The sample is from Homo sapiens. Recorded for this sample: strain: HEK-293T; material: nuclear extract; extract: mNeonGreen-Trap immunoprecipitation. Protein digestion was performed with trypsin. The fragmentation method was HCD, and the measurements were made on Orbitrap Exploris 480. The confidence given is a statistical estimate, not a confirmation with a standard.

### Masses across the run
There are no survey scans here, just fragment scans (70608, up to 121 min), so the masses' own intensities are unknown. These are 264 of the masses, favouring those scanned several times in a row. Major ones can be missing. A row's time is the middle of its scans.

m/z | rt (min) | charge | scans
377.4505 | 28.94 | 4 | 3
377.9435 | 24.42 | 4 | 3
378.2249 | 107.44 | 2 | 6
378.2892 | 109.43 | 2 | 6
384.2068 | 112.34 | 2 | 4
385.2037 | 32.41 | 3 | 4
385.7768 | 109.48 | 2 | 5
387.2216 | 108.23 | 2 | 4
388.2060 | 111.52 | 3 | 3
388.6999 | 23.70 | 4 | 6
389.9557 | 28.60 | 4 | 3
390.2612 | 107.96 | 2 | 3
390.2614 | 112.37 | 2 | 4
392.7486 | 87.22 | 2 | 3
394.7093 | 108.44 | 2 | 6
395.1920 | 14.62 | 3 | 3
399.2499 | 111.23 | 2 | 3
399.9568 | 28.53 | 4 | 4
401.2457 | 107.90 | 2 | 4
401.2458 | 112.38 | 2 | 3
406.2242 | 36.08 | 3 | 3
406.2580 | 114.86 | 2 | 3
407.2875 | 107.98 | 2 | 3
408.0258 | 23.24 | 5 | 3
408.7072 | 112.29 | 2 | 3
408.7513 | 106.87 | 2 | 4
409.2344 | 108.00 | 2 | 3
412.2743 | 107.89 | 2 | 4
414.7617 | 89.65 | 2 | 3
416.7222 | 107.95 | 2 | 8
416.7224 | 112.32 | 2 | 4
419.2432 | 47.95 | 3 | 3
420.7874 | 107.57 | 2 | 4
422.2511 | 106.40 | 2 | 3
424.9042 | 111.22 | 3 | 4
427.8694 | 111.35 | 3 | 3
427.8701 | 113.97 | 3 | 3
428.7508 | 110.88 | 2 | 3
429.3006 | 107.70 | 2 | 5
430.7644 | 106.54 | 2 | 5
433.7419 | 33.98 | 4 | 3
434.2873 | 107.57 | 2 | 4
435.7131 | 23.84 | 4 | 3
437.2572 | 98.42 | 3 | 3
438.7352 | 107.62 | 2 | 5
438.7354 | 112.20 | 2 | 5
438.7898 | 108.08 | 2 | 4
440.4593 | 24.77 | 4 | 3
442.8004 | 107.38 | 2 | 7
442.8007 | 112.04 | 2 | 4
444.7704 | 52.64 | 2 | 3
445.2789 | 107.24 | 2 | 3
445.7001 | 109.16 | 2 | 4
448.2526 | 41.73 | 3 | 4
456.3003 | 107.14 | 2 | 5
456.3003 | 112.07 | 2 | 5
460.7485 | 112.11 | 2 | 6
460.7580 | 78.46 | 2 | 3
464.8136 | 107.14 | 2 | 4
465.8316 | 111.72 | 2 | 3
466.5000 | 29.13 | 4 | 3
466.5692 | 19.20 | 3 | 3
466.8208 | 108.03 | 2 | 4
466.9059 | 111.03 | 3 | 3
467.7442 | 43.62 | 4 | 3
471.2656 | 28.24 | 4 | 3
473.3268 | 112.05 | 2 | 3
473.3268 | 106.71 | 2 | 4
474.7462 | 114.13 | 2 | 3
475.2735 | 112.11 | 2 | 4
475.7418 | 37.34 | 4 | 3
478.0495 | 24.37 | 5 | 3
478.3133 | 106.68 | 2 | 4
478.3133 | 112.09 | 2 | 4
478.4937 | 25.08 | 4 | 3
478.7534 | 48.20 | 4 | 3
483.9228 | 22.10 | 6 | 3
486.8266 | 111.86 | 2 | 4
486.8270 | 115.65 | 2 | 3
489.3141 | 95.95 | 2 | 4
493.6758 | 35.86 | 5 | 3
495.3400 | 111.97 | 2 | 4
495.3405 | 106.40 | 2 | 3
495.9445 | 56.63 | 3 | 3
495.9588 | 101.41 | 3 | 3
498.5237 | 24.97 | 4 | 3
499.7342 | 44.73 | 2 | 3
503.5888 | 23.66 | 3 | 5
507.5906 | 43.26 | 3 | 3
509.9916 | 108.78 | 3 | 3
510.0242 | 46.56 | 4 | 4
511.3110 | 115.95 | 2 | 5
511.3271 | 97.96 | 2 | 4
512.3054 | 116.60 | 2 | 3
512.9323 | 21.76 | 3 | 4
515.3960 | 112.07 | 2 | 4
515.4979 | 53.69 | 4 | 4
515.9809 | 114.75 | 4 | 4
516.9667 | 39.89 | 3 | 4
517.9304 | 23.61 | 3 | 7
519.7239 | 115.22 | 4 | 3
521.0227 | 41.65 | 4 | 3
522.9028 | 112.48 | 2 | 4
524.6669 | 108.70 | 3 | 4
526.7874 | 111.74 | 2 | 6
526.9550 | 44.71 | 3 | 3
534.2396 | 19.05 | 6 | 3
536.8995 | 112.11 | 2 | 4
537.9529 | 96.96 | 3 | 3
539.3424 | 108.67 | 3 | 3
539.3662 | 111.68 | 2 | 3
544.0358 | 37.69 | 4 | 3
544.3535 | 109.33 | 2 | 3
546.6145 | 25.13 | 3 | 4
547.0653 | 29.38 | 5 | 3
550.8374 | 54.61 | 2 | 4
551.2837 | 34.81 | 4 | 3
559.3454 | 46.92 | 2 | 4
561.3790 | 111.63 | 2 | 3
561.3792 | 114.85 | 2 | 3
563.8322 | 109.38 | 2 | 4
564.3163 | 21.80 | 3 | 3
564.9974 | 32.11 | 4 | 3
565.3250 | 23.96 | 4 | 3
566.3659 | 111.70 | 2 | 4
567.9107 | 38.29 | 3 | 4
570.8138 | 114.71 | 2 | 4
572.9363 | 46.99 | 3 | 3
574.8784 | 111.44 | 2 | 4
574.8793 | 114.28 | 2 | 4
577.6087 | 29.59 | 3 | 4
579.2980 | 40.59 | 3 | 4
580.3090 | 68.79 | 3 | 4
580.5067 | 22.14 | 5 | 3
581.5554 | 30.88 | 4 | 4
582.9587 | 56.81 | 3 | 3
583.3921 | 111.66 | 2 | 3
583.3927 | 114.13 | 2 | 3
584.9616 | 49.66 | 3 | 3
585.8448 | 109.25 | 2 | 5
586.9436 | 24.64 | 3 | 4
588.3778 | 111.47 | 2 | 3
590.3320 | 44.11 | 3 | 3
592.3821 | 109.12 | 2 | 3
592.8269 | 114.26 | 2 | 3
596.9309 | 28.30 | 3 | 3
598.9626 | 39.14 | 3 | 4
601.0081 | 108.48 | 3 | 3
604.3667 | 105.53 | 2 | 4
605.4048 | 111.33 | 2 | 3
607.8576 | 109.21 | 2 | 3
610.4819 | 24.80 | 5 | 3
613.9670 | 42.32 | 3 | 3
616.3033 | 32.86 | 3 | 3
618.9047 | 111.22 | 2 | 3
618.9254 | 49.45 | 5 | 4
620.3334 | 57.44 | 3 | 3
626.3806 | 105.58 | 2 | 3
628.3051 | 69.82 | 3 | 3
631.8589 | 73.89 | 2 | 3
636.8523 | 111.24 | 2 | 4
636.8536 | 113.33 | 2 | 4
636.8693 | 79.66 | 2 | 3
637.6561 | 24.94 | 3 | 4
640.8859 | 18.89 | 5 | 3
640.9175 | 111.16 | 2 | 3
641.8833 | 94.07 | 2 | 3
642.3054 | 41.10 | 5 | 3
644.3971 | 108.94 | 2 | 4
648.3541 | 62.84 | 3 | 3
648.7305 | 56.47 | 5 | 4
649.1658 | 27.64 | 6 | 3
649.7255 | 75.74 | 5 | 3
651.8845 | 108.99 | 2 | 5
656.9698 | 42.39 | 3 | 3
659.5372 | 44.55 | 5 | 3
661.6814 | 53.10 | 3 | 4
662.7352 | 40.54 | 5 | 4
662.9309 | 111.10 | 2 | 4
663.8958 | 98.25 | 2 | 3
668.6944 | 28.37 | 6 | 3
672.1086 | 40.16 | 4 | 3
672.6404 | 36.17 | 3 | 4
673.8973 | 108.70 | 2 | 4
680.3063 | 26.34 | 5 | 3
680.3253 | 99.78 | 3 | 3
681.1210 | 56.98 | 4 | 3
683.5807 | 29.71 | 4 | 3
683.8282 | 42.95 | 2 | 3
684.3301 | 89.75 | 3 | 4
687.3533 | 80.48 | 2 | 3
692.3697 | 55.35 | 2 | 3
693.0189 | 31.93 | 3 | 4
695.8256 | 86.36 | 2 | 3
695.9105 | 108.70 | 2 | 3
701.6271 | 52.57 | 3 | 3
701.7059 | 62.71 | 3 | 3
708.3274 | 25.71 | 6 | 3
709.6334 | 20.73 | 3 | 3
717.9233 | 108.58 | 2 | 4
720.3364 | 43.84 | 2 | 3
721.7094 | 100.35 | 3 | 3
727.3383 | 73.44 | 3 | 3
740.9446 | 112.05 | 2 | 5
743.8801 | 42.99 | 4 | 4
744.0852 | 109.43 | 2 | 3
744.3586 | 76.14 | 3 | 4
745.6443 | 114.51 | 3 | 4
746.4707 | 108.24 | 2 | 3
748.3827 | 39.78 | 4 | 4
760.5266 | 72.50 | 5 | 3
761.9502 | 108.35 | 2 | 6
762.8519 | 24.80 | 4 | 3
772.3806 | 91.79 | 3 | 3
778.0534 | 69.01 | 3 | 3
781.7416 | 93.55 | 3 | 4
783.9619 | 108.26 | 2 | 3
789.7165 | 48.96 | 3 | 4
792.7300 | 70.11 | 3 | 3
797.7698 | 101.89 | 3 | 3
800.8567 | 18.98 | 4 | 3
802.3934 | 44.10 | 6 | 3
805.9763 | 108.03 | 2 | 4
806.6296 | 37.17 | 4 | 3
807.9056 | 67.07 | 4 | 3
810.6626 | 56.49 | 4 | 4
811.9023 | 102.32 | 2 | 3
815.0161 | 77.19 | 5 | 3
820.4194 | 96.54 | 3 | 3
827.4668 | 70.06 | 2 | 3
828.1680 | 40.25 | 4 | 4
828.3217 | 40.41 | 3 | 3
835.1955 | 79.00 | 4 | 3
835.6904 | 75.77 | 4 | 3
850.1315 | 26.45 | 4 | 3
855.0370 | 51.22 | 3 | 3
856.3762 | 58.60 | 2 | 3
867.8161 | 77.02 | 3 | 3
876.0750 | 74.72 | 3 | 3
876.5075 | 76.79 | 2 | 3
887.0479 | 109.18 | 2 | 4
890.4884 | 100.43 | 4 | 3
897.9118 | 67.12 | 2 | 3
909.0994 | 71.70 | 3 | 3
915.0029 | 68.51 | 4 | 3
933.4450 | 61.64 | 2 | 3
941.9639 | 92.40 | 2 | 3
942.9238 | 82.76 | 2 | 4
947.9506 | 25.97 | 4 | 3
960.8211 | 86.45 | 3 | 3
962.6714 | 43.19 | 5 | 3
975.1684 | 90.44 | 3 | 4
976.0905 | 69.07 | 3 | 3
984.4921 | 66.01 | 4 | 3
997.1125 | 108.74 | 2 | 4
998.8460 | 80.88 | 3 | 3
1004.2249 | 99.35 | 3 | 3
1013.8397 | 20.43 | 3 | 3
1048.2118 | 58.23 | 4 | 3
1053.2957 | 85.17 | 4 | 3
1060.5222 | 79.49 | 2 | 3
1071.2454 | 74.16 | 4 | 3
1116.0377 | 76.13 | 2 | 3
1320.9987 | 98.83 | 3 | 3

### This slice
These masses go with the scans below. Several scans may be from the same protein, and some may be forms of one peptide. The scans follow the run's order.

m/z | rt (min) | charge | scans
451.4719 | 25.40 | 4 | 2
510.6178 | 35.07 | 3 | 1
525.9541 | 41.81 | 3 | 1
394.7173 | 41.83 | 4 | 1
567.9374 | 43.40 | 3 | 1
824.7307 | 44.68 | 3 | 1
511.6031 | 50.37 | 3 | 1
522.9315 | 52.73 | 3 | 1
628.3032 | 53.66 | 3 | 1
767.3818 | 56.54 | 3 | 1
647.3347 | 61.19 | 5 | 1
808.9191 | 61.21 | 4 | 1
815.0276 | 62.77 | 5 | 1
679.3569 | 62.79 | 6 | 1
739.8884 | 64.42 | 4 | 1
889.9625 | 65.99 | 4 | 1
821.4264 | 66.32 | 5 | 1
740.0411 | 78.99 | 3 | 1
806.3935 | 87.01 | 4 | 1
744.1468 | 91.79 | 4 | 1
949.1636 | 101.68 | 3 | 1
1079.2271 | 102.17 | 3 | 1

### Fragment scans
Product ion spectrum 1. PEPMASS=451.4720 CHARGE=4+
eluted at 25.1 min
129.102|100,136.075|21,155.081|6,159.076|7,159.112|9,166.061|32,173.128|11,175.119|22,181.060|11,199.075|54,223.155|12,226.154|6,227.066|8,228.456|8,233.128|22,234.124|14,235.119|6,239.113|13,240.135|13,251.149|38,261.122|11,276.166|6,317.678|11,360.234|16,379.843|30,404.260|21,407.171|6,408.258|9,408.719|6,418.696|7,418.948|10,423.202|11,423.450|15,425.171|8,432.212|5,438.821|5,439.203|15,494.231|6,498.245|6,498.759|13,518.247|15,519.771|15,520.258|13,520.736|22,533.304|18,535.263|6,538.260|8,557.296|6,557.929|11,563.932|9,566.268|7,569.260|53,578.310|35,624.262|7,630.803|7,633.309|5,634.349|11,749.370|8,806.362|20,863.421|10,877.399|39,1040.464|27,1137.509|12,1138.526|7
Annotated peaks:
| m/z | ion |
|---|---|
| 535.26 | y4 |
| 877.40 | y7 +E[-18.0106]CK |
| 439.20 | y7²⁺ |
| 1040.46 | y8 +Y |
| 520.74 | y8²⁺ |
| 1137.51 | y9 +P |
| 569.26 | y9²⁺ |
| 379.84 | y9³⁺ |
| 633.31 | y10²⁺ +K |
| 518.25 | y13³⁺ +TGE |
| 563.93 | y14³⁺ +H |
| 423.20 | y14⁴⁺ |
| 251.15 | b2 +IH |
| 538.26 | b5 +TGE |
| 129.10 | y1-H2O |
| 223.16 | a2 |
| 136.08 | imm Y |
| 423.45 | y14⁴⁺ iso1 |
Leading candidate: IHTGEKPYE[-18.0106]CKECRK [85%]; else another sequence or form [15%]
Protein: Zinc finger protein 570 (ZNF570, Q96NI8) (or a close relative)

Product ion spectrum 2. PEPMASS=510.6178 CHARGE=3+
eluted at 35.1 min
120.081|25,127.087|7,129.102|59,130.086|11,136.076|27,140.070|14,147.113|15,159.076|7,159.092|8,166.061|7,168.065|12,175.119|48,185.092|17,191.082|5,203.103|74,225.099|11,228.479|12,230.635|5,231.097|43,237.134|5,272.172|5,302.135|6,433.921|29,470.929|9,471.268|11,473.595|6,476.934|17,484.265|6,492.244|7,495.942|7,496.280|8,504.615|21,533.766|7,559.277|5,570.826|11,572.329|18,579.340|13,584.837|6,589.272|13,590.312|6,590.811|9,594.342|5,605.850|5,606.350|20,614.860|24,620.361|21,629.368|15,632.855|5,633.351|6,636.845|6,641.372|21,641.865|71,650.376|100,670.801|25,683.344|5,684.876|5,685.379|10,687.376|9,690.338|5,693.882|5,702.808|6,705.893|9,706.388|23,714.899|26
Annotated peaks:
| m/z | ion |
|---|---|
| 175.12 | y1 +R |
| 230.64 | y3²⁺ +RE |
| 579.34 | y9²⁺ |
| 614.86 | y10²⁺ +A |
| 650.38 | y11²⁺ +A |
| 433.92 | y11³⁺ |
| 714.90 | y12²⁺ +E |
| 476.93 | y12³⁺ |
| 231.10 | b2 +TE |
| 302.14 | b3 +A |
| 570.83 | y9-NH3²⁺ |
| 605.85 | y10-H2O²⁺ |
| 606.35 | y10-NH3²⁺ |
| 641.37 | y11-H2O²⁺ |
| 641.87 | y11-NH3²⁺ |
| 705.89 | y12-H2O²⁺ |
| 706.39 | y12-NH3²⁺ |
| 203.10 | a2 |
| 504.62 | prec-H2O³⁺ |
| 159.08 | int. AS |
Leading candidate: TEAASLRVLERER [99%]
Protein: Ribosomal RNA-processing protein 7 homolog A (RRP7A, Q9Y3A4) (or a close relative)

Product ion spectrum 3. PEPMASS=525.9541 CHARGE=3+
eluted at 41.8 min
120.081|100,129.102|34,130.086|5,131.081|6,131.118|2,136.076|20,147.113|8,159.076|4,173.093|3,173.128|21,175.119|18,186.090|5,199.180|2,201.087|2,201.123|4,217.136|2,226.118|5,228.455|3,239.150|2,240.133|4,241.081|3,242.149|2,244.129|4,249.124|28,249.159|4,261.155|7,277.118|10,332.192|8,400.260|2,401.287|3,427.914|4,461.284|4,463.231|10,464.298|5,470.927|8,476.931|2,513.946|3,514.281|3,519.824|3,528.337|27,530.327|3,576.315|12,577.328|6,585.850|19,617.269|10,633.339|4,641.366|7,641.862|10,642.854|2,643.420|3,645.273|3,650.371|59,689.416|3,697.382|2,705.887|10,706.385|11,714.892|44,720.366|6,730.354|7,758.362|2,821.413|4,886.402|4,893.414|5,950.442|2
Annotated peaks:
| m/z | ion |
|---|---|
| 175.12 | y1 +R |
| 401.29 | y3 +LL |
| 530.33 | y4 +E |
| 400.26 | y6²⁺ +RI |
| 528.34 | y8²⁺ +KQ |
| 585.85 | y9²⁺ +D |
| 650.37 | y10²⁺ +E |
| 714.89 | y11²⁺ +E |
| 476.93 | y11³⁺ |
| 277.12 | b2 +FE |
| 519.82 | y8-NH3²⁺ |
| 641.37 | y10-H2O²⁺ |
| 641.86 | y10-NH3²⁺ |
| 705.89 | y11-H2O²⁺ |
| 706.39 | y11-NH3²⁺ |
| 249.12 | a2 |
| 244.13 | int. DK |
| 120.08 | imm F |
Leading candidate: FEEDKQRIELLR [99%]
Protein: Ribosomal RNA-processing protein 7 homolog A (RRP7A, Q9Y3A4) (or a close relative)

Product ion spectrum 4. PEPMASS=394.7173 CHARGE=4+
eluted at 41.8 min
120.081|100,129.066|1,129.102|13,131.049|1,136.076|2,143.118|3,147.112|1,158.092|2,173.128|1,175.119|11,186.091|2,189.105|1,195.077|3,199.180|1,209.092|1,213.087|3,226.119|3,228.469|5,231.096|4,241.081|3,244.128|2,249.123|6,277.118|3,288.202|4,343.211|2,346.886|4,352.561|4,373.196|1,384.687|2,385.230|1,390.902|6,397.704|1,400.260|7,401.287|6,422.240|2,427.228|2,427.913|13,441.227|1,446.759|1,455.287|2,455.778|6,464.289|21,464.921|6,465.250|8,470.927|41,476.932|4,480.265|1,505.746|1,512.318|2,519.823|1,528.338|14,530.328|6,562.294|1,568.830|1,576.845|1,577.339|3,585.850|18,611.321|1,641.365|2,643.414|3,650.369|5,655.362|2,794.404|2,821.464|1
Same neutral mass as scan 3, in a different charge state and at about the same time. Shared peaks include scan 3's y1, y3, y4, y6²⁺, y8²⁺, y9²⁺, y10²⁺ and y11³⁺.
Annotated peaks:
| m/z | ion |
|---|---|
| 175.12 | y1 +R |
| 288.20 | y2 +L |
| 401.29 | y3 +L |
| 530.33 | y4 +E |
| 643.41 | y5 +I |
| 400.26 | y6²⁺ +R |
| 464.29 | y7²⁺ +Q |
| 528.34 | y8²⁺ +K |
| 352.56 | y8³⁺ |
| 585.85 | y9²⁺ +D |
| 390.90 | y9³⁺ |
| 650.37 | y10²⁺ +E |
| 476.93 | y11³⁺ +E |
| 277.12 | b2 +FE |
| 158.09 | y1-NH3 |
| 512.32 | y4-H2O |
| 455.29 | y7-H2O²⁺ |
| 455.78 | y7-NH3²⁺ |
| 519.82 | y8-NH3²⁺ |
| 576.85 | y9-H2O²⁺ |
| 577.34 | y9-NH3²⁺ |
| 641.37 | y10-H2O²⁺ |
| 249.12 | a2 |
| 244.13 | int. DK |
| 120.08 | imm F |
Leading candidate: FEEDKQRIELLR [99%]
Protein: Ribosomal RNA-processing protein 7 homolog A (RRP7A, Q9Y3A4) (or a close relative)

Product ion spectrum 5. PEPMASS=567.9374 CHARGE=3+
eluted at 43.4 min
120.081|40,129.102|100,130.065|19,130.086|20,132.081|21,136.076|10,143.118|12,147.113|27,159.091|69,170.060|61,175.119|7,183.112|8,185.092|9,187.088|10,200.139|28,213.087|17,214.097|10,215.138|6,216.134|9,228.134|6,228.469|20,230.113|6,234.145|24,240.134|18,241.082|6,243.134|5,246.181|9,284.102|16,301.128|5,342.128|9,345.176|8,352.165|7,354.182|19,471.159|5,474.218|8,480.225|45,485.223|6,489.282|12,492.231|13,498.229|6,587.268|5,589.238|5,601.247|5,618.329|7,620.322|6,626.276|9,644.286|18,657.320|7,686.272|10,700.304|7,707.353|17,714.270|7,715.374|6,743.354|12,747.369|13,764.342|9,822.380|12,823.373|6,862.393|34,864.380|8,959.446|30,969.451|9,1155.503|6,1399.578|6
Annotated peaks:
| m/z | ion |
|---|---|
| 147.11 | y1 +K |
| 246.18 | y2 +V |
| 489.28 | y4 +GW |
| 618.33 | y5 +E |
| 747.37 | y6 +E |
| 862.39 | y7 +D |
| 959.45 | y8 +P |
| 480.23 | y8²⁺ |
| 200.14 | b2 +AK |
| 587.27 | b5 +EEE |
| 644.29 | b6 +G |
| 743.35 | b7 +V |
| 129.10 | y1-H2O |
| 130.09 | y1-NH3 |
| 183.11 | b2-NH3 |
| 626.28 | b6-H2O |
| 342.13 | int. PDE |
| 714.27 | int. PDEEGW |
| 159.09 | imm W |
Leading candidate: AKEEEGVPDEEGWVK [99%]
Protein: Ribosomal RNA-processing protein 7 homolog A (RRP7A, Q9Y3A4) (or a close relative)
Likely interfering peptide: WNLEAEKEDGEFDSKEESK, 4+, precursor 568.26. Ions: y2 234.15, b2 301.13, y4 492.23, y5 620.32, y6 707.35, y7 822.38, y8 969.45, y12 1399.58

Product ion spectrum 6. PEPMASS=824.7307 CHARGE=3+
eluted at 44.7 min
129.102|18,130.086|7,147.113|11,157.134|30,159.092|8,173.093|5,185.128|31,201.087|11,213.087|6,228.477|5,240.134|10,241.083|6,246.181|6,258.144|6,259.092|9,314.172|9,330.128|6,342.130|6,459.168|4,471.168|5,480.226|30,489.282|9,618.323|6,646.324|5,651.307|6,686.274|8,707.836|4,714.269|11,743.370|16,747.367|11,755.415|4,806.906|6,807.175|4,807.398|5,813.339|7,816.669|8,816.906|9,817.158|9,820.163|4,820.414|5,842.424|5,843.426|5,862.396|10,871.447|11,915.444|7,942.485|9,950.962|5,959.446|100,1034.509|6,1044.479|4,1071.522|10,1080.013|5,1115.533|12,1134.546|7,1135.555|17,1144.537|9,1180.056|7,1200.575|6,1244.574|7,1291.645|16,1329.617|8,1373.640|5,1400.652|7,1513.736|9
Against scan 5, this peptide measures about 770.38 Da heavier. Shared peaks include that scan's y1, y2, y4, y5, y6, y7, y8 and y8²⁺. Shifted by that mass: scan 5's b7 to 1513.74 (b14 here).
Annotated peaks:
| m/z | ion |
|---|---|
| 147.11 | y1 +K |
| 246.18 | y2 +V |
| 489.28 | y4 +GW |
| 618.32 | y5 +E |
| 747.37 | y6 +E |
| 862.40 | y7 +D |
| 959.45 | y8 +P |
| 480.23 | y8²⁺ |
| 1115.53 | y10 +GV |
| 1244.57 | y11 +E |
| 1373.64 | y12 +E |
| 915.44 | y16²⁺ |
| 950.96 | y17²⁺ +A |
| 1080.01 | y19²⁺ +EE |
| 1144.54 | y20²⁺ +E |
| 1180.06 | y21²⁺ +A |
| 185.13 | b2 +IA |
| 314.17 | b3 +E |
| 842.42 | b8 |
| 707.84 | b13²⁺ |
| 1513.74 | b14 +V |
| 129.10 | y1-H2O |
| 130.09 | y1-NH3 |
| 157.13 | a2 |
| 173.09 | int. AE-CO |
| 201.09 | int. AE |
| 213.09 | int. PD |
| 240.13 | int. KE-H2O |
| 241.08 | int. EE-H2O |
| 258.14 | int. KE |
| 259.09 | int. EE |
| 330.13 | int. AEE |
| 342.13 | int. PDE |
| 714.27 | int. PDEEGW |
| 159.09 | imm W |
| 843.43 | b8 iso1 |
Leading candidate: IAEEEAKAKEEEGVPDEEGWVK [99%]
Protein: Ribosomal RNA-processing protein 7 homolog A (RRP7A, Q9Y3A4) (or a close relative)

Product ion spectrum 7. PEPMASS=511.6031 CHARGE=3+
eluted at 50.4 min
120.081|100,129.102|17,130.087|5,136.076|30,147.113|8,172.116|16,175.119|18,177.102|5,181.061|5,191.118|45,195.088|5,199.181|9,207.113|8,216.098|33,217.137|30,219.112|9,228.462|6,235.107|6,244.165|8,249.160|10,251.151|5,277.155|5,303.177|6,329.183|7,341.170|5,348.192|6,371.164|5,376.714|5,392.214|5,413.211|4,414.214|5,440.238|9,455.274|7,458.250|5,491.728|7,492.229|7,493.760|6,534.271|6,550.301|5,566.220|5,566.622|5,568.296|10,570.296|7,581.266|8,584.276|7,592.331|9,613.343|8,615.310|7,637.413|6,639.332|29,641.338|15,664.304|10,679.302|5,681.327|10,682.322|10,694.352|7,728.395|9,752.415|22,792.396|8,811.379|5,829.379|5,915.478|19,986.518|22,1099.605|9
Annotated peaks:
| m/z | ion |
|---|---|
| 175.12 | y1 +R |
| 303.18 | y2 +Q |
| 440.24 | y3 +H |
| 568.30 | y4 +Q |
| 639.33 | y5 +A |
| 752.42 | y6 +L |
| 376.71 | y6²⁺ |
| 915.48 | y7 +Y |
| 458.25 | y7²⁺ |
| 986.52 | y8 +A |
| 493.76 | y8²⁺ |
| 1099.61 | y9 +I |
| 550.30 | y9²⁺ |
| 219.11 | b2 +AF |
| 191.12 | a2 |
| 207.11 | int. FS-CO |
| 216.10 | int. SQ |
| 235.11 | int. FS |
| 249.16 | int. YL-CO |
| 277.16 | int. YL |
| 329.18 | int. SQI |
| 348.19 | int. IAY |
| 120.08 | imm F |
| 136.08 | imm Y |
Leading candidate: AFSQIAYLAQHQR [99%]
Protein: Zinc finger protein 570 (ZNF570, Q96NI8)

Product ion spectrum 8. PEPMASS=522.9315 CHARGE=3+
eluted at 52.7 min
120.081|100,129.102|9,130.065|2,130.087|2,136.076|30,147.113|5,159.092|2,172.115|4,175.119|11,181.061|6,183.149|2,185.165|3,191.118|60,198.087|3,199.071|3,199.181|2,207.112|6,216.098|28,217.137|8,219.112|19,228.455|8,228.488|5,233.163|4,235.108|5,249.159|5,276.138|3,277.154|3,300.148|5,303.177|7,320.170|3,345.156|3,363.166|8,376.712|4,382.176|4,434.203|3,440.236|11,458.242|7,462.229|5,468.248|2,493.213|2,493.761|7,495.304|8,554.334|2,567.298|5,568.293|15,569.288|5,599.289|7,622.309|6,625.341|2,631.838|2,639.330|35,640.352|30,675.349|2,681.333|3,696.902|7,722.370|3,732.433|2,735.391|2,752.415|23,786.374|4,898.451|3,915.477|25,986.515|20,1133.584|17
Annotated peaks:
| m/z | ion |
|---|---|
| 175.12 | y1 +R |
| 303.18 | y2 +Q |
| 440.24 | y3 +H |
| 568.29 | y4 +Q |
| 639.33 | y5 +A |
| 320.17 | y5²⁺ |
| 752.42 | y6 +L |
| 376.71 | y6²⁺ |
| 915.48 | y7 +Y |
| 458.24 | y7²⁺ |
| 986.52 | y8 +A |
| 493.76 | y8²⁺ |
| 1133.58 | y9 +F |
| 567.30 | y9²⁺ |
| 219.11 | b2 +AF |
| 434.20 | b4 +SQ |
| 276.14 | y4-NH3²⁺ |
| 622.31 | y5-NH3 |
| 735.39 | y6-NH3 |
| 898.45 | y7-NH3 |
| 191.12 | a2 |
| 198.09 | int. SQ-H2O |
| 207.11 | int. FS-CO |
| 216.10 | int. SQ |
| 235.11 | int. FS |
| 249.16 | int. YL-CO |
| 277.15 | int. YL |
| 345.16 | int. FSQ-H2O |
| 363.17 | int. FSQ |
| 382.18 | int. FAY |
| 120.08 | imm F |
| 136.08 | imm Y |
Leading candidate: AFSQFAYLAQHQR [99%]
Protein: Zinc finger protein 570 (ZNF570, Q96NI8)

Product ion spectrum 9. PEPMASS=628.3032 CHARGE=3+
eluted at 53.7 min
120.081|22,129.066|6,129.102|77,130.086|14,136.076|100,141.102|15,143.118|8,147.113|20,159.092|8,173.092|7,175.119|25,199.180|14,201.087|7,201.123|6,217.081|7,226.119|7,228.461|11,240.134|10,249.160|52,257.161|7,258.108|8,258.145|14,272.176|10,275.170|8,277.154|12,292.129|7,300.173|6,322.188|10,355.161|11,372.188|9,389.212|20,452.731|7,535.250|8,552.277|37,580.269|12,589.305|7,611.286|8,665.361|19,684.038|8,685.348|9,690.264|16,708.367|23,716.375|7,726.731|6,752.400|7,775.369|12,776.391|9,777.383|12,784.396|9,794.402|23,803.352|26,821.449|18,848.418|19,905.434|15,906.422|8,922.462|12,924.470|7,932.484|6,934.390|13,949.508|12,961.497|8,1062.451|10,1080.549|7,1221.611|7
Annotated peaks:
| m/z | ion |
|---|---|
| 175.12 | y1 +R |
| 322.19 | y2 +F |
| 226.12 | y3²⁺ +E |
| 580.27 | y4 +E |
| 708.37 | y5 +K |
| 821.45 | y6 +L |
| 949.51 | y7 +Q |
| 1080.55 | y8 +M |
| 690.26 | b6 |
| 803.35 | b7 +L |
| 934.39 | b8 +M |
| 1062.45 | b9 +Q |
| 932.48 | y7-NH3 |
| 120.08 | imm F |
Leading candidate: RDEDSSLMQLKEEFR [99%]
Protein: Roquin-1 (RC3H1, Q5TC82) (or a close relative)

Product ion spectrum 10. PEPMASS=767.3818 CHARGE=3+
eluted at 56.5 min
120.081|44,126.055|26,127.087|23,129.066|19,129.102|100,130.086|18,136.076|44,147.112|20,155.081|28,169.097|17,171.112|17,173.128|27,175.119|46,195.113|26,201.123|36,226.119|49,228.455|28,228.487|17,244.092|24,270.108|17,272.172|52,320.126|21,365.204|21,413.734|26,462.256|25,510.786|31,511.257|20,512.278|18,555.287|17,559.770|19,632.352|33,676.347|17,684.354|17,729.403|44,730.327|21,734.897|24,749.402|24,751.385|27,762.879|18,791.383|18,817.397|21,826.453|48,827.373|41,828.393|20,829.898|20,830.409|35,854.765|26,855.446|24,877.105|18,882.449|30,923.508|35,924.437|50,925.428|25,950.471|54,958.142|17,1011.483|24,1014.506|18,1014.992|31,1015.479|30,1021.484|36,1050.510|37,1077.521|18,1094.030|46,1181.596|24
Annotated peaks:
| m/z | ion |
|---|---|
| 175.12 | y1 +R |
| 817.40 | y8 |
| 950.47 | y18²⁺ |
| 1014.99 | y19²⁺ +E |
| 1050.51 | y20²⁺ +A |
| 1094.03 | y21²⁺ +S |
| 201.12 | b2 +IS |
| 1011.48 | b20-NH3²⁺ |
| 173.13 | a2 |
Leading candidate: ISAEGGEQVERVVEGPAQAMSR [90%]
Protein: Apolipoprotein L2 (APOL2, Q9BQE5)

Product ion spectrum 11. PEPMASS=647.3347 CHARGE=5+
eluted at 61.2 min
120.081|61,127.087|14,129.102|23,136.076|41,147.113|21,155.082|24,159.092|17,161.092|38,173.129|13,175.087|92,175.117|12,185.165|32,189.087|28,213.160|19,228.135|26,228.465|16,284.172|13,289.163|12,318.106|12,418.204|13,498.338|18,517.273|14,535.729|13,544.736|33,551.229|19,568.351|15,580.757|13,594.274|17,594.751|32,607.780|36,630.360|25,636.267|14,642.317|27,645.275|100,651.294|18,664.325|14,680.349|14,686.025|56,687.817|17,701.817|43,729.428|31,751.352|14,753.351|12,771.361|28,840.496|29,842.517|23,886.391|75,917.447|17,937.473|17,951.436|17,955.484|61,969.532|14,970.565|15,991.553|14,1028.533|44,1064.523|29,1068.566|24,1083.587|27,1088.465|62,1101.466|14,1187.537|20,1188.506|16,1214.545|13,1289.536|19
Annotated peaks:
| m/z | ion |
|---|---|
| 175.12 | y1 +R |
| 289.16 | y3 +GG |
| 418.20 | y4 +E |
| 517.27 | y5 +V |
| 630.36 | y6 +L |
| 729.43 | y7 +V |
| 842.52 | y8 +I |
| 970.57 | y9 +Q |
| 1028.53 | y19²⁺ |
| 686.03 | y19³⁺ |
| 917.45 | b9 |
| 1064.52 | b10 +F |
| 173.13 | a2 |
| 120.08 | imm F |
Leading candidate: LSTGREAVCFIPGEGHTLQEHQIVLVEGGR [90%]
Protein: Small ribosomal subunit protein uS12m (MRPS12, O15235)

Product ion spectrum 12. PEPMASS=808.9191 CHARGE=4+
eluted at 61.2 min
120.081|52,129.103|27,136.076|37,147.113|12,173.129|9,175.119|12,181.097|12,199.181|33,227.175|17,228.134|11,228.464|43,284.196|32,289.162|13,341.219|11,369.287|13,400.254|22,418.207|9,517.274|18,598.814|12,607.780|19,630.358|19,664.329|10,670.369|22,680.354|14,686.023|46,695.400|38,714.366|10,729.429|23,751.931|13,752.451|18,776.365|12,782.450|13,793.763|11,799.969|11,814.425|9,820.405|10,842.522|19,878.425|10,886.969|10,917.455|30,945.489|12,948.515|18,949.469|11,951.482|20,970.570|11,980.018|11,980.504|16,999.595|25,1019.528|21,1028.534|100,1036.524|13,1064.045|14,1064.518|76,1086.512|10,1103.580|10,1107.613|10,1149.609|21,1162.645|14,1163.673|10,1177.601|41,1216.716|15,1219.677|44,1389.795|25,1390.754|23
The same neutral mass as scan 11, at another charge and at about the same time. Recurring here: scan 11's y4, y5, y6, y7, y8, y9, y19²⁺ and y19³⁺.
Annotated peaks:
| m/z | ion |
|---|---|
| 175.12 | y1 +R |
| 289.16 | y3 +GG |
| 418.21 | y4 +E |
| 517.27 | y5 +V |
| 630.36 | y6 +L |
| 729.43 | y7 +V |
| 842.52 | y8 +I |
| 970.57 | y9 +Q |
| 1107.61 | y10 +H |
| 886.97 | y16²⁺ |
| 951.48 | y17²⁺ +E |
| 980.02 | y18²⁺ +G |
| 1028.53 | y19²⁺ +P |
| 686.02 | y19³⁺ |
| 917.46 | b9 |
| 1064.52 | b10 +F |
| 1177.60 | b11 +I |
| 878.43 | b17²⁺ |
| 1019.53 | y19-H2O²⁺ |
| 1149.61 | y21-H2O²⁺ |
| 173.13 | a2 |
| 1036.52 | a10 |
| 341.22 | int. QIV |
| 120.08 | imm F |
Leading candidate: LSTGREAVCFIPGEGHTLQEHQIVLVEGGR [99%]
Protein: Small ribosomal subunit protein uS12m (MRPS12, O15235)

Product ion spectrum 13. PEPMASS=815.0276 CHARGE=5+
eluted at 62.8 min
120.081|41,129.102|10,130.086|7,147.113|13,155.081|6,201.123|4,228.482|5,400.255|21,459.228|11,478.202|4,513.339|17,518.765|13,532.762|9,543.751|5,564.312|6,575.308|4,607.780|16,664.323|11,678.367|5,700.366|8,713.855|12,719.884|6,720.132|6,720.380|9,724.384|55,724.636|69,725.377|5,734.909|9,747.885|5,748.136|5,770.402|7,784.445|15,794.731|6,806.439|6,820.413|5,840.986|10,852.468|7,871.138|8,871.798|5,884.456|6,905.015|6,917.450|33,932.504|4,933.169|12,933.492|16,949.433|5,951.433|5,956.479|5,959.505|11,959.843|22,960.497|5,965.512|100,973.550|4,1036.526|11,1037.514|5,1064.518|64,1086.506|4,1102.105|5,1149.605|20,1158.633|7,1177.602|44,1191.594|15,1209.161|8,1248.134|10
Compared with scan 12, this peptide measures about 838.45 Da heavier. Shared peaks include scan 12's b9, b10 and b11. Moved by the same mass, divided by the ion's charge: that scan's y19³⁺ to 965.51 (y27³⁺ here).
Annotated peaks:
| m/z | ion |
|---|---|
| 147.11 | y1 +K |
| 400.26 | y4 +PGV |
| 513.34 | y5 +L |
| 564.31 | y11²⁺ |
| 678.37 | y13²⁺ +VE |
| 734.91 | y14²⁺ +L |
| 784.45 | y15²⁺ +V |
| 840.99 | y16²⁺ +I |
| 905.02 | y17²⁺ +Q |
| 973.55 | y18²⁺ +H |
| 1102.11 | y20²⁺ +QE |
| 1158.63 | y21²⁺ +L |
| 1209.16 | y22²⁺ +T |
| 806.44 | y22³⁺ |
| 871.14 | y24³⁺ +GH |
| 965.51 | y27³⁺ +PGE |
| 201.12 | b2 +LS |
| 917.45 | b9 |
| 459.23 | b9²⁺ |
| 1064.52 | b10 +F |
| 532.76 | b10²⁺ |
| 1177.60 | b11 +I |
| 129.10 | y1-H2O |
| 130.09 | y1-NH3 |
| 1036.53 | a10 |
| 1149.61 | a11 |
| 155.08 | int. PG |
| 478.20 | int. PGEGH |
| 120.08 | imm F |
Leading candidate: LSTGREAVCFIPGEGHTLQEHQIVLVEGGRTQDLPGVK [99%]
Protein: Small ribosomal subunit protein uS12m (MRPS12, O15235)

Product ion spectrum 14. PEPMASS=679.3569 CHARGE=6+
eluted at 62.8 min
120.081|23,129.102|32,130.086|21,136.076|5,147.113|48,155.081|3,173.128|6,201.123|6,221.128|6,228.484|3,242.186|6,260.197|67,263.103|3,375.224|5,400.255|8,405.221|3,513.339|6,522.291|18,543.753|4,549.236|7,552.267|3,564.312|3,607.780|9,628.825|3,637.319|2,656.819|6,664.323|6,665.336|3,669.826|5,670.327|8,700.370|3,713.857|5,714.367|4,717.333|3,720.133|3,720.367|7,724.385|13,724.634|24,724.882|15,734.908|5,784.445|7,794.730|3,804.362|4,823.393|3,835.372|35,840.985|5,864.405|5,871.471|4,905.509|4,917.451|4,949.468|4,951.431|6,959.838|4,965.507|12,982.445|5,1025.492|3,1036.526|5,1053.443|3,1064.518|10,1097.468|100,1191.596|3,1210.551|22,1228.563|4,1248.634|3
Same neutral mass as scan 13, in a different charge state and at about the same time. Recurring here: scan 13's y1, y4, y5, y11²⁺, y14²⁺, y15²⁺, y16²⁺ and y27³⁺.
Annotated peaks:
| m/z | ion |
|---|---|
| 147.11 | y1 +K |
| 400.26 | y4 +PGV |
| 513.34 | y5 +L |
| 564.31 | y11²⁺ |
| 734.91 | y14²⁺ +LVE |
| 784.45 | y15²⁺ +V |
| 840.99 | y16²⁺ +I |
| 965.51 | y27³⁺ |
| 201.12 | b2 +LS |
| 917.45 | b9 |
| 1064.52 | b10 +F |
| 552.27 | b16³⁺ |
| 129.10 | y1-H2O |
| 130.09 | y1-NH3 |
| 173.13 | a2 |
| 1036.53 | a10 |
| 120.08 | imm F |
Leading candidate: LSTGREAVCFIPGEGHTLQEHQIVLVEGGRTQDLPGVK [90%]
Protein: Small ribosomal subunit protein uS12m (MRPS12, O15235)
Likely interfering peptide: TFREWDFDLK, 2+, precursor 678.83. Ions: y2 260.20, y3 375.22, b3 405.22, y4 522.29, y5 637.32, y6 823.39, b6 835.37, b7 982.45, b8 1097.47, b9 1210.55

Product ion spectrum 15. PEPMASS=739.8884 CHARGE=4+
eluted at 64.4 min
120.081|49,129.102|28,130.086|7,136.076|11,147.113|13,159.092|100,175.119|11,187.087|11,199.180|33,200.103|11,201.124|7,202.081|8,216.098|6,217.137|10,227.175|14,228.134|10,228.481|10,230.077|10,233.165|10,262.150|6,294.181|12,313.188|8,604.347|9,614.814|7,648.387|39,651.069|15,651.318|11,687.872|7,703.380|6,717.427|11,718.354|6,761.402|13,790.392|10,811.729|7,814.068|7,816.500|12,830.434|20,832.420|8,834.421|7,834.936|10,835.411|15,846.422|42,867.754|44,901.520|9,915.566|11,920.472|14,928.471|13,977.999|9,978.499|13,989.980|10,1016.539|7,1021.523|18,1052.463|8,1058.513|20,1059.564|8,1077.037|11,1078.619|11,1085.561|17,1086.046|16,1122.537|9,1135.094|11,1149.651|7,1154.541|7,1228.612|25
Annotated peaks:
| m/z | ion |
|---|---|
| 175.12 | y1 +R |
| 262.15 | y2 +S |
| 703.38 | y6 |
| 832.42 | y7 +E |
| 1016.54 | y9 +LA |
| 1228.61 | y11 +PD |
| 614.81 | y11²⁺ |
| 928.47 | y16²⁺ |
| 978.00 | y17²⁺ +V |
| 1021.52 | y18²⁺ +S |
| 1085.56 | y19²⁺ +Q |
| 1135.09 | y20²⁺ +V |
| 227.18 | b2 +LL |
| 1077.04 | y19-NH3²⁺ |
| 199.18 | a2 |
| 313.19 | int. SPK |
| 978.50 | y17²⁺ iso1 |
Leading candidate: LLSTCGLVQSVELQEKPDLAESPKESR [90%]
Protein: Ribosomal RNA-processing protein 7 homolog A (RRP7A, Q9Y3A4)

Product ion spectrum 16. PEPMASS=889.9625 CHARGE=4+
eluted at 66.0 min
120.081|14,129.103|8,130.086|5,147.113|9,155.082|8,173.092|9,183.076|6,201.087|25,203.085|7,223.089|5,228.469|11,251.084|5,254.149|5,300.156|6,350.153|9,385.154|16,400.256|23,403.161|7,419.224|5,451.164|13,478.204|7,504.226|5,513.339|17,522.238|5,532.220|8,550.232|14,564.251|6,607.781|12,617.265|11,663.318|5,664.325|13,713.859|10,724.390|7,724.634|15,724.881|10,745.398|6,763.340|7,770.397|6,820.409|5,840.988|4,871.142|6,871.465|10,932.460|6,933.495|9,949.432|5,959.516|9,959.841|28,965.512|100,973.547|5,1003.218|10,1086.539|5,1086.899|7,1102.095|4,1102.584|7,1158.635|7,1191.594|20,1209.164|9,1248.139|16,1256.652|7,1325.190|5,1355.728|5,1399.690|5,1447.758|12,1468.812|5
Against scan 14, this peptide measures about 514.28 Da lighter. Shared peaks include that scan's y1, y4, y5, y16²⁺ and y27³⁺. Shifted by that mass: that scan's b10 to 550.23 (b5 here).
Annotated peaks:
| m/z | ion |
|---|---|
| 147.11 | y1 +K |
| 400.26 | y4 +PGV |
| 513.34 | y5 +L |
| 1256.65 | y12 |
| 1355.73 | y13 +V |
| 1468.81 | y14 +L |
| 840.99 | y16²⁺ +IV |
| 973.55 | y18²⁺ +HQ |
| 1102.10 | y20²⁺ +QE |
| 1158.64 | y21²⁺ +L |
| 1209.16 | y22²⁺ +T |
| 871.14 | y24³⁺ +GH |
| 1447.76 | y27²⁺ +PGE |
| 965.51 | y27³⁺ |
| 201.09 | b2 +EA |
| 300.16 | b3 +V |
| 403.16 | b4 +C |
| 550.23 | b5 +F |
| 663.32 | b6 +I |
| 129.10 | y1-H2O |
| 130.09 | y1-NH3 |
| 183.08 | b2-H2O |
| 385.15 | b4-H2O |
| 532.22 | b5-H2O |
| 173.09 | a2 |
| 522.24 | a5 |
| 155.08 | int. PG |
| 203.09 | int. VC |
| 223.09 | int. CF-CO |
| 251.08 | int. CF |
| 254.15 | int. PGV |
| 350.15 | int. VCF |
| 478.20 | int. PGEGH |
| 120.08 | imm F |
Leading candidate: EAVCFIPGEGHTLQEHQIVLVEGGRTQDLPGVK [99%]
Protein: Small ribosomal subunit protein uS12m (MRPS12, O15235)

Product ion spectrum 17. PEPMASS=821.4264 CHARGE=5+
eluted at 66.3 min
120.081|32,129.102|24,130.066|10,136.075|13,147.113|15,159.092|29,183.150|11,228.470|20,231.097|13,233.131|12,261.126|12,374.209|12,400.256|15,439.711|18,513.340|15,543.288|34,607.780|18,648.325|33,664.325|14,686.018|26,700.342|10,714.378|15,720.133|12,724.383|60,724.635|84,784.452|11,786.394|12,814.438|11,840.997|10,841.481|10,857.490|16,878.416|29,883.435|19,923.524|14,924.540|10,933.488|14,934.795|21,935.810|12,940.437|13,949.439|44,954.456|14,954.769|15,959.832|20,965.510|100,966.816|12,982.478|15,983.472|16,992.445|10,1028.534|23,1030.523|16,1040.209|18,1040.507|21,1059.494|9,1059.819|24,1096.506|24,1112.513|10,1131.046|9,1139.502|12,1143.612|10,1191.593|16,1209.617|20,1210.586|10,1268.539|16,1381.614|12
Annotated peaks:
| m/z | ion |
|---|---|
| 147.11 | y1 +K |
| 400.26 | y4 +PGV |
| 513.34 | y5 +L |
| 784.45 | y15²⁺ |
| 965.51 | y27³⁺ |
| 814.44 | b8 |
| 949.44 | b9 +C[+31.9898] |
| 1096.51 | b10 +F |
| 129.10 | y1-H2O |
| 1191.59 | b11-H2O |
| 120.08 | imm F |
Leading candidate: LSTGREAVC[+31.9898]FIPGEGHTLQEHQIVLVEGGRTQDLPGVK [40%]; else another sequence or form [60%]
Protein: Small ribosomal subunit protein uS12m (MRPS12, O15235), if the peptide is right

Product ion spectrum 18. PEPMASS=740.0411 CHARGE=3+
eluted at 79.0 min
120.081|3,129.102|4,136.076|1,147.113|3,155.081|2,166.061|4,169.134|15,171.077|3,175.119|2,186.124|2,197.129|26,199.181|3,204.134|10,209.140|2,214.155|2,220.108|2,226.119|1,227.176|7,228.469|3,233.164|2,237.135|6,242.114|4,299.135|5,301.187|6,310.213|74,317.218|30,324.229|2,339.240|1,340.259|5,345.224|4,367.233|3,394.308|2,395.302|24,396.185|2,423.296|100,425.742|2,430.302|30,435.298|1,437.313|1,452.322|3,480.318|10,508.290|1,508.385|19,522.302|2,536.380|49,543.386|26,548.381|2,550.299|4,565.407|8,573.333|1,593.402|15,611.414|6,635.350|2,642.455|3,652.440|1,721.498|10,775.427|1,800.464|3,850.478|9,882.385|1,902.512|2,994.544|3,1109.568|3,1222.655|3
Annotated peaks: no assignments
Leading candidate: unassigned

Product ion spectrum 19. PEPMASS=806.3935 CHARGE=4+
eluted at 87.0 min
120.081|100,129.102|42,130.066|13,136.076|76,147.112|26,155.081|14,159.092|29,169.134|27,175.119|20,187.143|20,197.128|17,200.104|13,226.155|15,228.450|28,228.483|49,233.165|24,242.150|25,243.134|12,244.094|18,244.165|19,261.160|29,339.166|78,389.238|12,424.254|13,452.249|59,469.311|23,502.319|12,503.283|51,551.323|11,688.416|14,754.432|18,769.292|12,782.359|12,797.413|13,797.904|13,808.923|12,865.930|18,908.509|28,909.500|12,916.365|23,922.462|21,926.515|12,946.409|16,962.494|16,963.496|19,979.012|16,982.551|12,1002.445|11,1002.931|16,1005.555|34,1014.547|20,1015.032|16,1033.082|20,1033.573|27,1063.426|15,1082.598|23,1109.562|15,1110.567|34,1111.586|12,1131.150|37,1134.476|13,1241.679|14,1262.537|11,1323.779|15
Annotated peaks:
| m/z | ion |
|---|---|
| 147.11 | y1 +K |
| 389.24 | y3 +IE |
| 502.32 | y4 +I |
| 688.42 | y6 +SV |
| 908.51 | y8 +GY |
| 1005.56 | y9 +P |
| 503.28 | y9²⁺ |
| 769.29 | b6 |
| 916.37 | b7 +F |
| 1063.43 | b8 +F |
| 1134.48 | b9 +A |
| 1262.54 | b10 +Q |
| 1002.45 | b17²⁺ |
| 129.10 | y1-H2O |
| 130.07 | y2-NH3²⁺ |
| 244.09 | int. AGD |
| 120.08 | imm F |
| 136.08 | imm Y |
| 159.09 | imm W |
Leading candidate: SWDHNEFFAQFAGDHTLLTPGYSVIIEK [90%]
Protein: Lysine-specific histone demethylase 2 (KDM1B, Q8NB78)

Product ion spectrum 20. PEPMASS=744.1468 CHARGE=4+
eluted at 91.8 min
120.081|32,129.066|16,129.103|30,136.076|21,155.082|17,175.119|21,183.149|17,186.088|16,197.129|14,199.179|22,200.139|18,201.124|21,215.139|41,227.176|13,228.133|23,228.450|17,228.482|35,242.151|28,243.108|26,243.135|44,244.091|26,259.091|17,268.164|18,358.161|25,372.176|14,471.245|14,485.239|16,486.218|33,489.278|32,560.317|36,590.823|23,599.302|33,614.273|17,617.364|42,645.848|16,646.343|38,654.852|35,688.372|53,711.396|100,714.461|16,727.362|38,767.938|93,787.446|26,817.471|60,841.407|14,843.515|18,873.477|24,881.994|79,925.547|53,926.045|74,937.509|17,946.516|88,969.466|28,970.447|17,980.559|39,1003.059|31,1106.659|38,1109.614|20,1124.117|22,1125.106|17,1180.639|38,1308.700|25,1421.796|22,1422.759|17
Annotated peaks:
| m/z | ion |
|---|---|
| 714.46 | y6 |
| 843.52 | y7 +E |
| 980.56 | y8 +H |
| 1109.61 | y9 +E |
| 1180.64 | y10 +A |
| 590.82 | y10²⁺ |
| 1308.70 | y11 +Q |
| 654.85 | y11²⁺ |
| 1421.80 | y12 +L |
| 711.40 | y12²⁺ |
| 767.94 | y13²⁺ +I |
| 817.47 | y14²⁺ +V |
| 881.99 | y15²⁺ +E |
| 946.52 | y16²⁺ +E |
| 1003.06 | y17²⁺ +L |
| 1124.12 | y20²⁺ +GGQ |
| 243.14 | b2 +LE |
| 358.16 | b3 +D |
| 486.22 | b4 +Q |
| 599.30 | b5 +L |
| 727.36 | b6 +Q |
| 841.41 | b8 +GG |
| 969.47 | b9 +Q |
| 129.10 | y1-H2O |
| 645.85 | y11-H2O²⁺ |
| 646.34 | y11-NH3²⁺ |
| 873.48 | y15-NH3²⁺ |
| 937.51 | y16-H2O²⁺ |
| 215.14 | a2 |
| 186.09 | int. QG |
| 199.18 | int. IL-CO |
| 200.14 | int. LN-CO |
| 227.18 | int. IL |
| 228.13 | int. LN |
| 242.15 | int. QL |
| 243.11 | int. QGG |
| 244.09 | int. DQ |
| 259.09 | int. EE |
| 372.18 | int. LEE |
| 471.25 | int. LEEV |
| 485.24 | int. DQLQ |
Leading candidate: LEDQLQGGQLEEVILQAEHELNLARK [99%]
Protein: NADH dehydrogenase [ubiquinone] 1 alpha subcomplex subunit 5 (NDUFA5, Q16718)

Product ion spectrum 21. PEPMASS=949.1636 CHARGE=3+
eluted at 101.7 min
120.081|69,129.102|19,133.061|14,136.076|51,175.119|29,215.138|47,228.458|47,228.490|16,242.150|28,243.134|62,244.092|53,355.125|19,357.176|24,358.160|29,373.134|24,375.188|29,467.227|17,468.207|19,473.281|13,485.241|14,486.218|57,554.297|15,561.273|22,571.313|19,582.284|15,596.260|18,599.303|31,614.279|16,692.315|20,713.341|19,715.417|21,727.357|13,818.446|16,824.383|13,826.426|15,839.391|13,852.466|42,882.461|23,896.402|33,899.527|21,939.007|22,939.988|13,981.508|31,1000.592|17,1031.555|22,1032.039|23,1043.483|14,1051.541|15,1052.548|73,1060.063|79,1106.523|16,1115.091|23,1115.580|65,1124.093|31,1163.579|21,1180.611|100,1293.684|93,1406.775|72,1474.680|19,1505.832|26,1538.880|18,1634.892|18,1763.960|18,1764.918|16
Compared with scan 20, the neutral mass is about 128.09 Da lighter. Shared peaks include scan 20's b2, b3, b4, b5 and b6. Shifted by that mass: scan 20's y7 to 715.42 (y6 here), y8 to 852.47 (y7 here), y9 to 981.51 (y8 here), y10 to 1052.55 (y9 here), y11 to 1180.61 (y10 here).
Annotated peaks:
| m/z | ion |
|---|---|
| 175.12 | y1 +R |
| 473.28 | y4 +NLA |
| 715.42 | y6 +EL |
| 852.47 | y7 +H |
| 981.51 | y8 +E |
| 1052.55 | y9 +A |
| 1180.61 | y10 +Q |
| 1293.68 | y11 +L |
| 1406.78 | y12 +I |
| 1505.83 | y13 +V |
| 1634.89 | y14 +E |
| 1763.96 | y15 +E |
| 882.46 | y15²⁺ |
| 939.01 | y16²⁺ +L |
| 1031.56 | y18²⁺ +GQ |
| 1060.06 | y19²⁺ +G |
| 1124.09 | y20²⁺ +Q |
| 243.13 | b2 +LE |
| 358.16 | b3 +D |
| 486.22 | b4 +Q |
| 599.30 | b5 +L |
| 727.36 | b6 +Q |
| 1163.58 | y10-NH3 |
| 1051.54 | y19-NH3²⁺ |
| 1115.09 | y20-H2O²⁺ |
| 1115.58 | y20-NH3²⁺ |
| 468.21 | b4-H2O |
| 582.28 | b5-NH3 |
| 824.38 | b8-NH3 |
| 215.14 | a2 |
| 242.15 | int. QL |
| 244.09 | int. DQ |
| 355.13 | int. EDQ-H2O |
| 357.18 | int. DQL |
| 373.13 | int. EDQ |
Leading candidate: LEDQLQGGQLEEVILQAEHELNLAR [99%]
Protein: NADH dehydrogenase [ubiquinone] 1 alpha subcomplex subunit 5 (NDUFA5, Q16718)

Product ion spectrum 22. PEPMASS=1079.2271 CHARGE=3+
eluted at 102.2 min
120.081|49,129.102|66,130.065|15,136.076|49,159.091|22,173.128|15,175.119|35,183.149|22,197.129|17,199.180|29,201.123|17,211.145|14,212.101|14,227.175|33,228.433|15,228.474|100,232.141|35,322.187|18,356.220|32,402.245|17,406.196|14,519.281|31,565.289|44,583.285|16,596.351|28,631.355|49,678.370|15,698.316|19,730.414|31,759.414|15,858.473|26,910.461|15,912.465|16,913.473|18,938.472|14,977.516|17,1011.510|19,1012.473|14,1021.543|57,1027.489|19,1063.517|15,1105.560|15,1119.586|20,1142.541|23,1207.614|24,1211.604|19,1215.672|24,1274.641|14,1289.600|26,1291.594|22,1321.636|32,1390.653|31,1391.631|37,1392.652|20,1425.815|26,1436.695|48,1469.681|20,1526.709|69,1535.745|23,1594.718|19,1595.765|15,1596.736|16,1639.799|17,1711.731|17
Annotated peaks:
| m/z | ion |
|---|---|
| 175.12 | y1 +R |
| 232.14 | y2 +G |
| 402.25 | y4 +GI |
| 631.36 | y6 +TQ |
| 730.41 | y7 +V |
| 858.47 | y8 +Q |
| 1021.54 | y9 +Y |
| 1207.61 | y10 +W |
| 1436.70 | y12 +DN |
| 1535.75 | y13 +V |
| 1063.52 | b10 |
| 1274.64 | b12 +PN |
| 120.08 | imm F |
| 136.08 | imm Y |
| 159.09 | imm W |
Leading candidate: VMKEFVGGNTPNVLTLVDNWYQVTQGIGR [90%]
Protein: Apolipoprotein L2 (APOL2, Q9BQE5)

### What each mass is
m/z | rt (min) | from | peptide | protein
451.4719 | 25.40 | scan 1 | IHTGEKPYE[-18.0106]CKECRK | ZNF570 (or a close relative)
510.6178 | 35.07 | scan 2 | TEAASLRVLERER | RRP7A (or a close relative)
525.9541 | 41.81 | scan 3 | FEEDKQRIELLR | RRP7A (or a close relative)
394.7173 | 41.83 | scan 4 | FEEDKQRIELLR | RRP7A (or a close relative)
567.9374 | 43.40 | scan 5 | AKEEEGVPDEEGWVK | RRP7A (or a close relative)
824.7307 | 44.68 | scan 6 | IAEEEAKAKEEEGVPDEEGWVK | RRP7A (or a close relative)
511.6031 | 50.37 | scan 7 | AFSQIAYLAQHQR | ZNF570
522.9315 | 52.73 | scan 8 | AFSQFAYLAQHQR | ZNF570
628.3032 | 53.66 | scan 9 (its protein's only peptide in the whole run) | RDEDSSLMQLKEEFR | RC3H1 (or a close relative) (rests on one peptide)
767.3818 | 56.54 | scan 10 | ISAEGGEQVERVVEGPAQAMSR | APOL2
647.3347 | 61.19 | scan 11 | LSTGREAVCFIPGEGHTLQEHQIVLVEGGR | MRPS12
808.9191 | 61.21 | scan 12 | LSTGREAVCFIPGEGHTLQEHQIVLVEGGR | MRPS12
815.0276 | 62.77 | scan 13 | LSTGREAVCFIPGEGHTLQEHQIVLVEGGRTQDLPGVK | MRPS12
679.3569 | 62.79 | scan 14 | LSTGREAVCFIPGEGHTLQEHQIVLVEGGRTQDLPGVK | MRPS12
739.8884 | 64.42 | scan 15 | LLSTCGLVQSVELQEKPDLAESPKESR | RRP7A
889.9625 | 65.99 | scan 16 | EAVCFIPGEGHTLQEHQIVLVEGGRTQDLPGVK | MRPS12
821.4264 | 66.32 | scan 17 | LSTGREAVC[+31.9898]FIPGEGHTLQEHQIVLVEGGRTQDLPGVK (only a guess) | MRPS12, if the peptide is right
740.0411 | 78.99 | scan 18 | unknown | -
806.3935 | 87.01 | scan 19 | SWDHNEFFAQFAGDHTLLTPGYSVIIEK | KDM1B
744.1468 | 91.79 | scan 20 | LEDQLQGGQLEEVILQAEHELNLARK | NDUFA5
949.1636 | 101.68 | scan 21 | LEDQLQGGQLEEVILQAEHELNLAR | NDUFA5
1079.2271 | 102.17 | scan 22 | VMKEFVGGNTPNVLTLVDNWYQVTQGIGR | APOL2

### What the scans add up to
- Scans 1, 7 and 8: 3 peptides of Zinc finger protein 570 (ZNF570, Q96NI8). These scans cover residues 267-281, 310-322 and 422-434 of its 536 residues. 1 of the peptides could also come from a close relative.
- Scans 2, 3, 4, 5, 6 and 15: 5 peptides of Ribosomal RNA-processing protein 7 homolog A (RRP7A, Q9Y3A4). These scans cover residues 78-104, 184-205, 218-230 and 261-272 of its 280 residues. 4 of the peptides could also come from a close relative.
- Scans 10 and 22: 2 peptides of Apolipoprotein L2 (APOL2, Q9BQE5). These scans cover residues 194-222 and 249-270 of its 337 residues.
- Scans 11, 12, 13, 14 and 16: 3 peptides of Small ribosomal subunit protein uS12m (MRPS12, O15235). These scans cover residues 85-122 of its 138 residues. Scan 17 may belong here too.
- Scans 20 and 21: 2 peptides of NADH dehydrogenase [ubiquinone] 1 alpha subcomplex subunit 5 (NDUFA5, Q16718). These scans cover residues 68-93 of its 116 residues.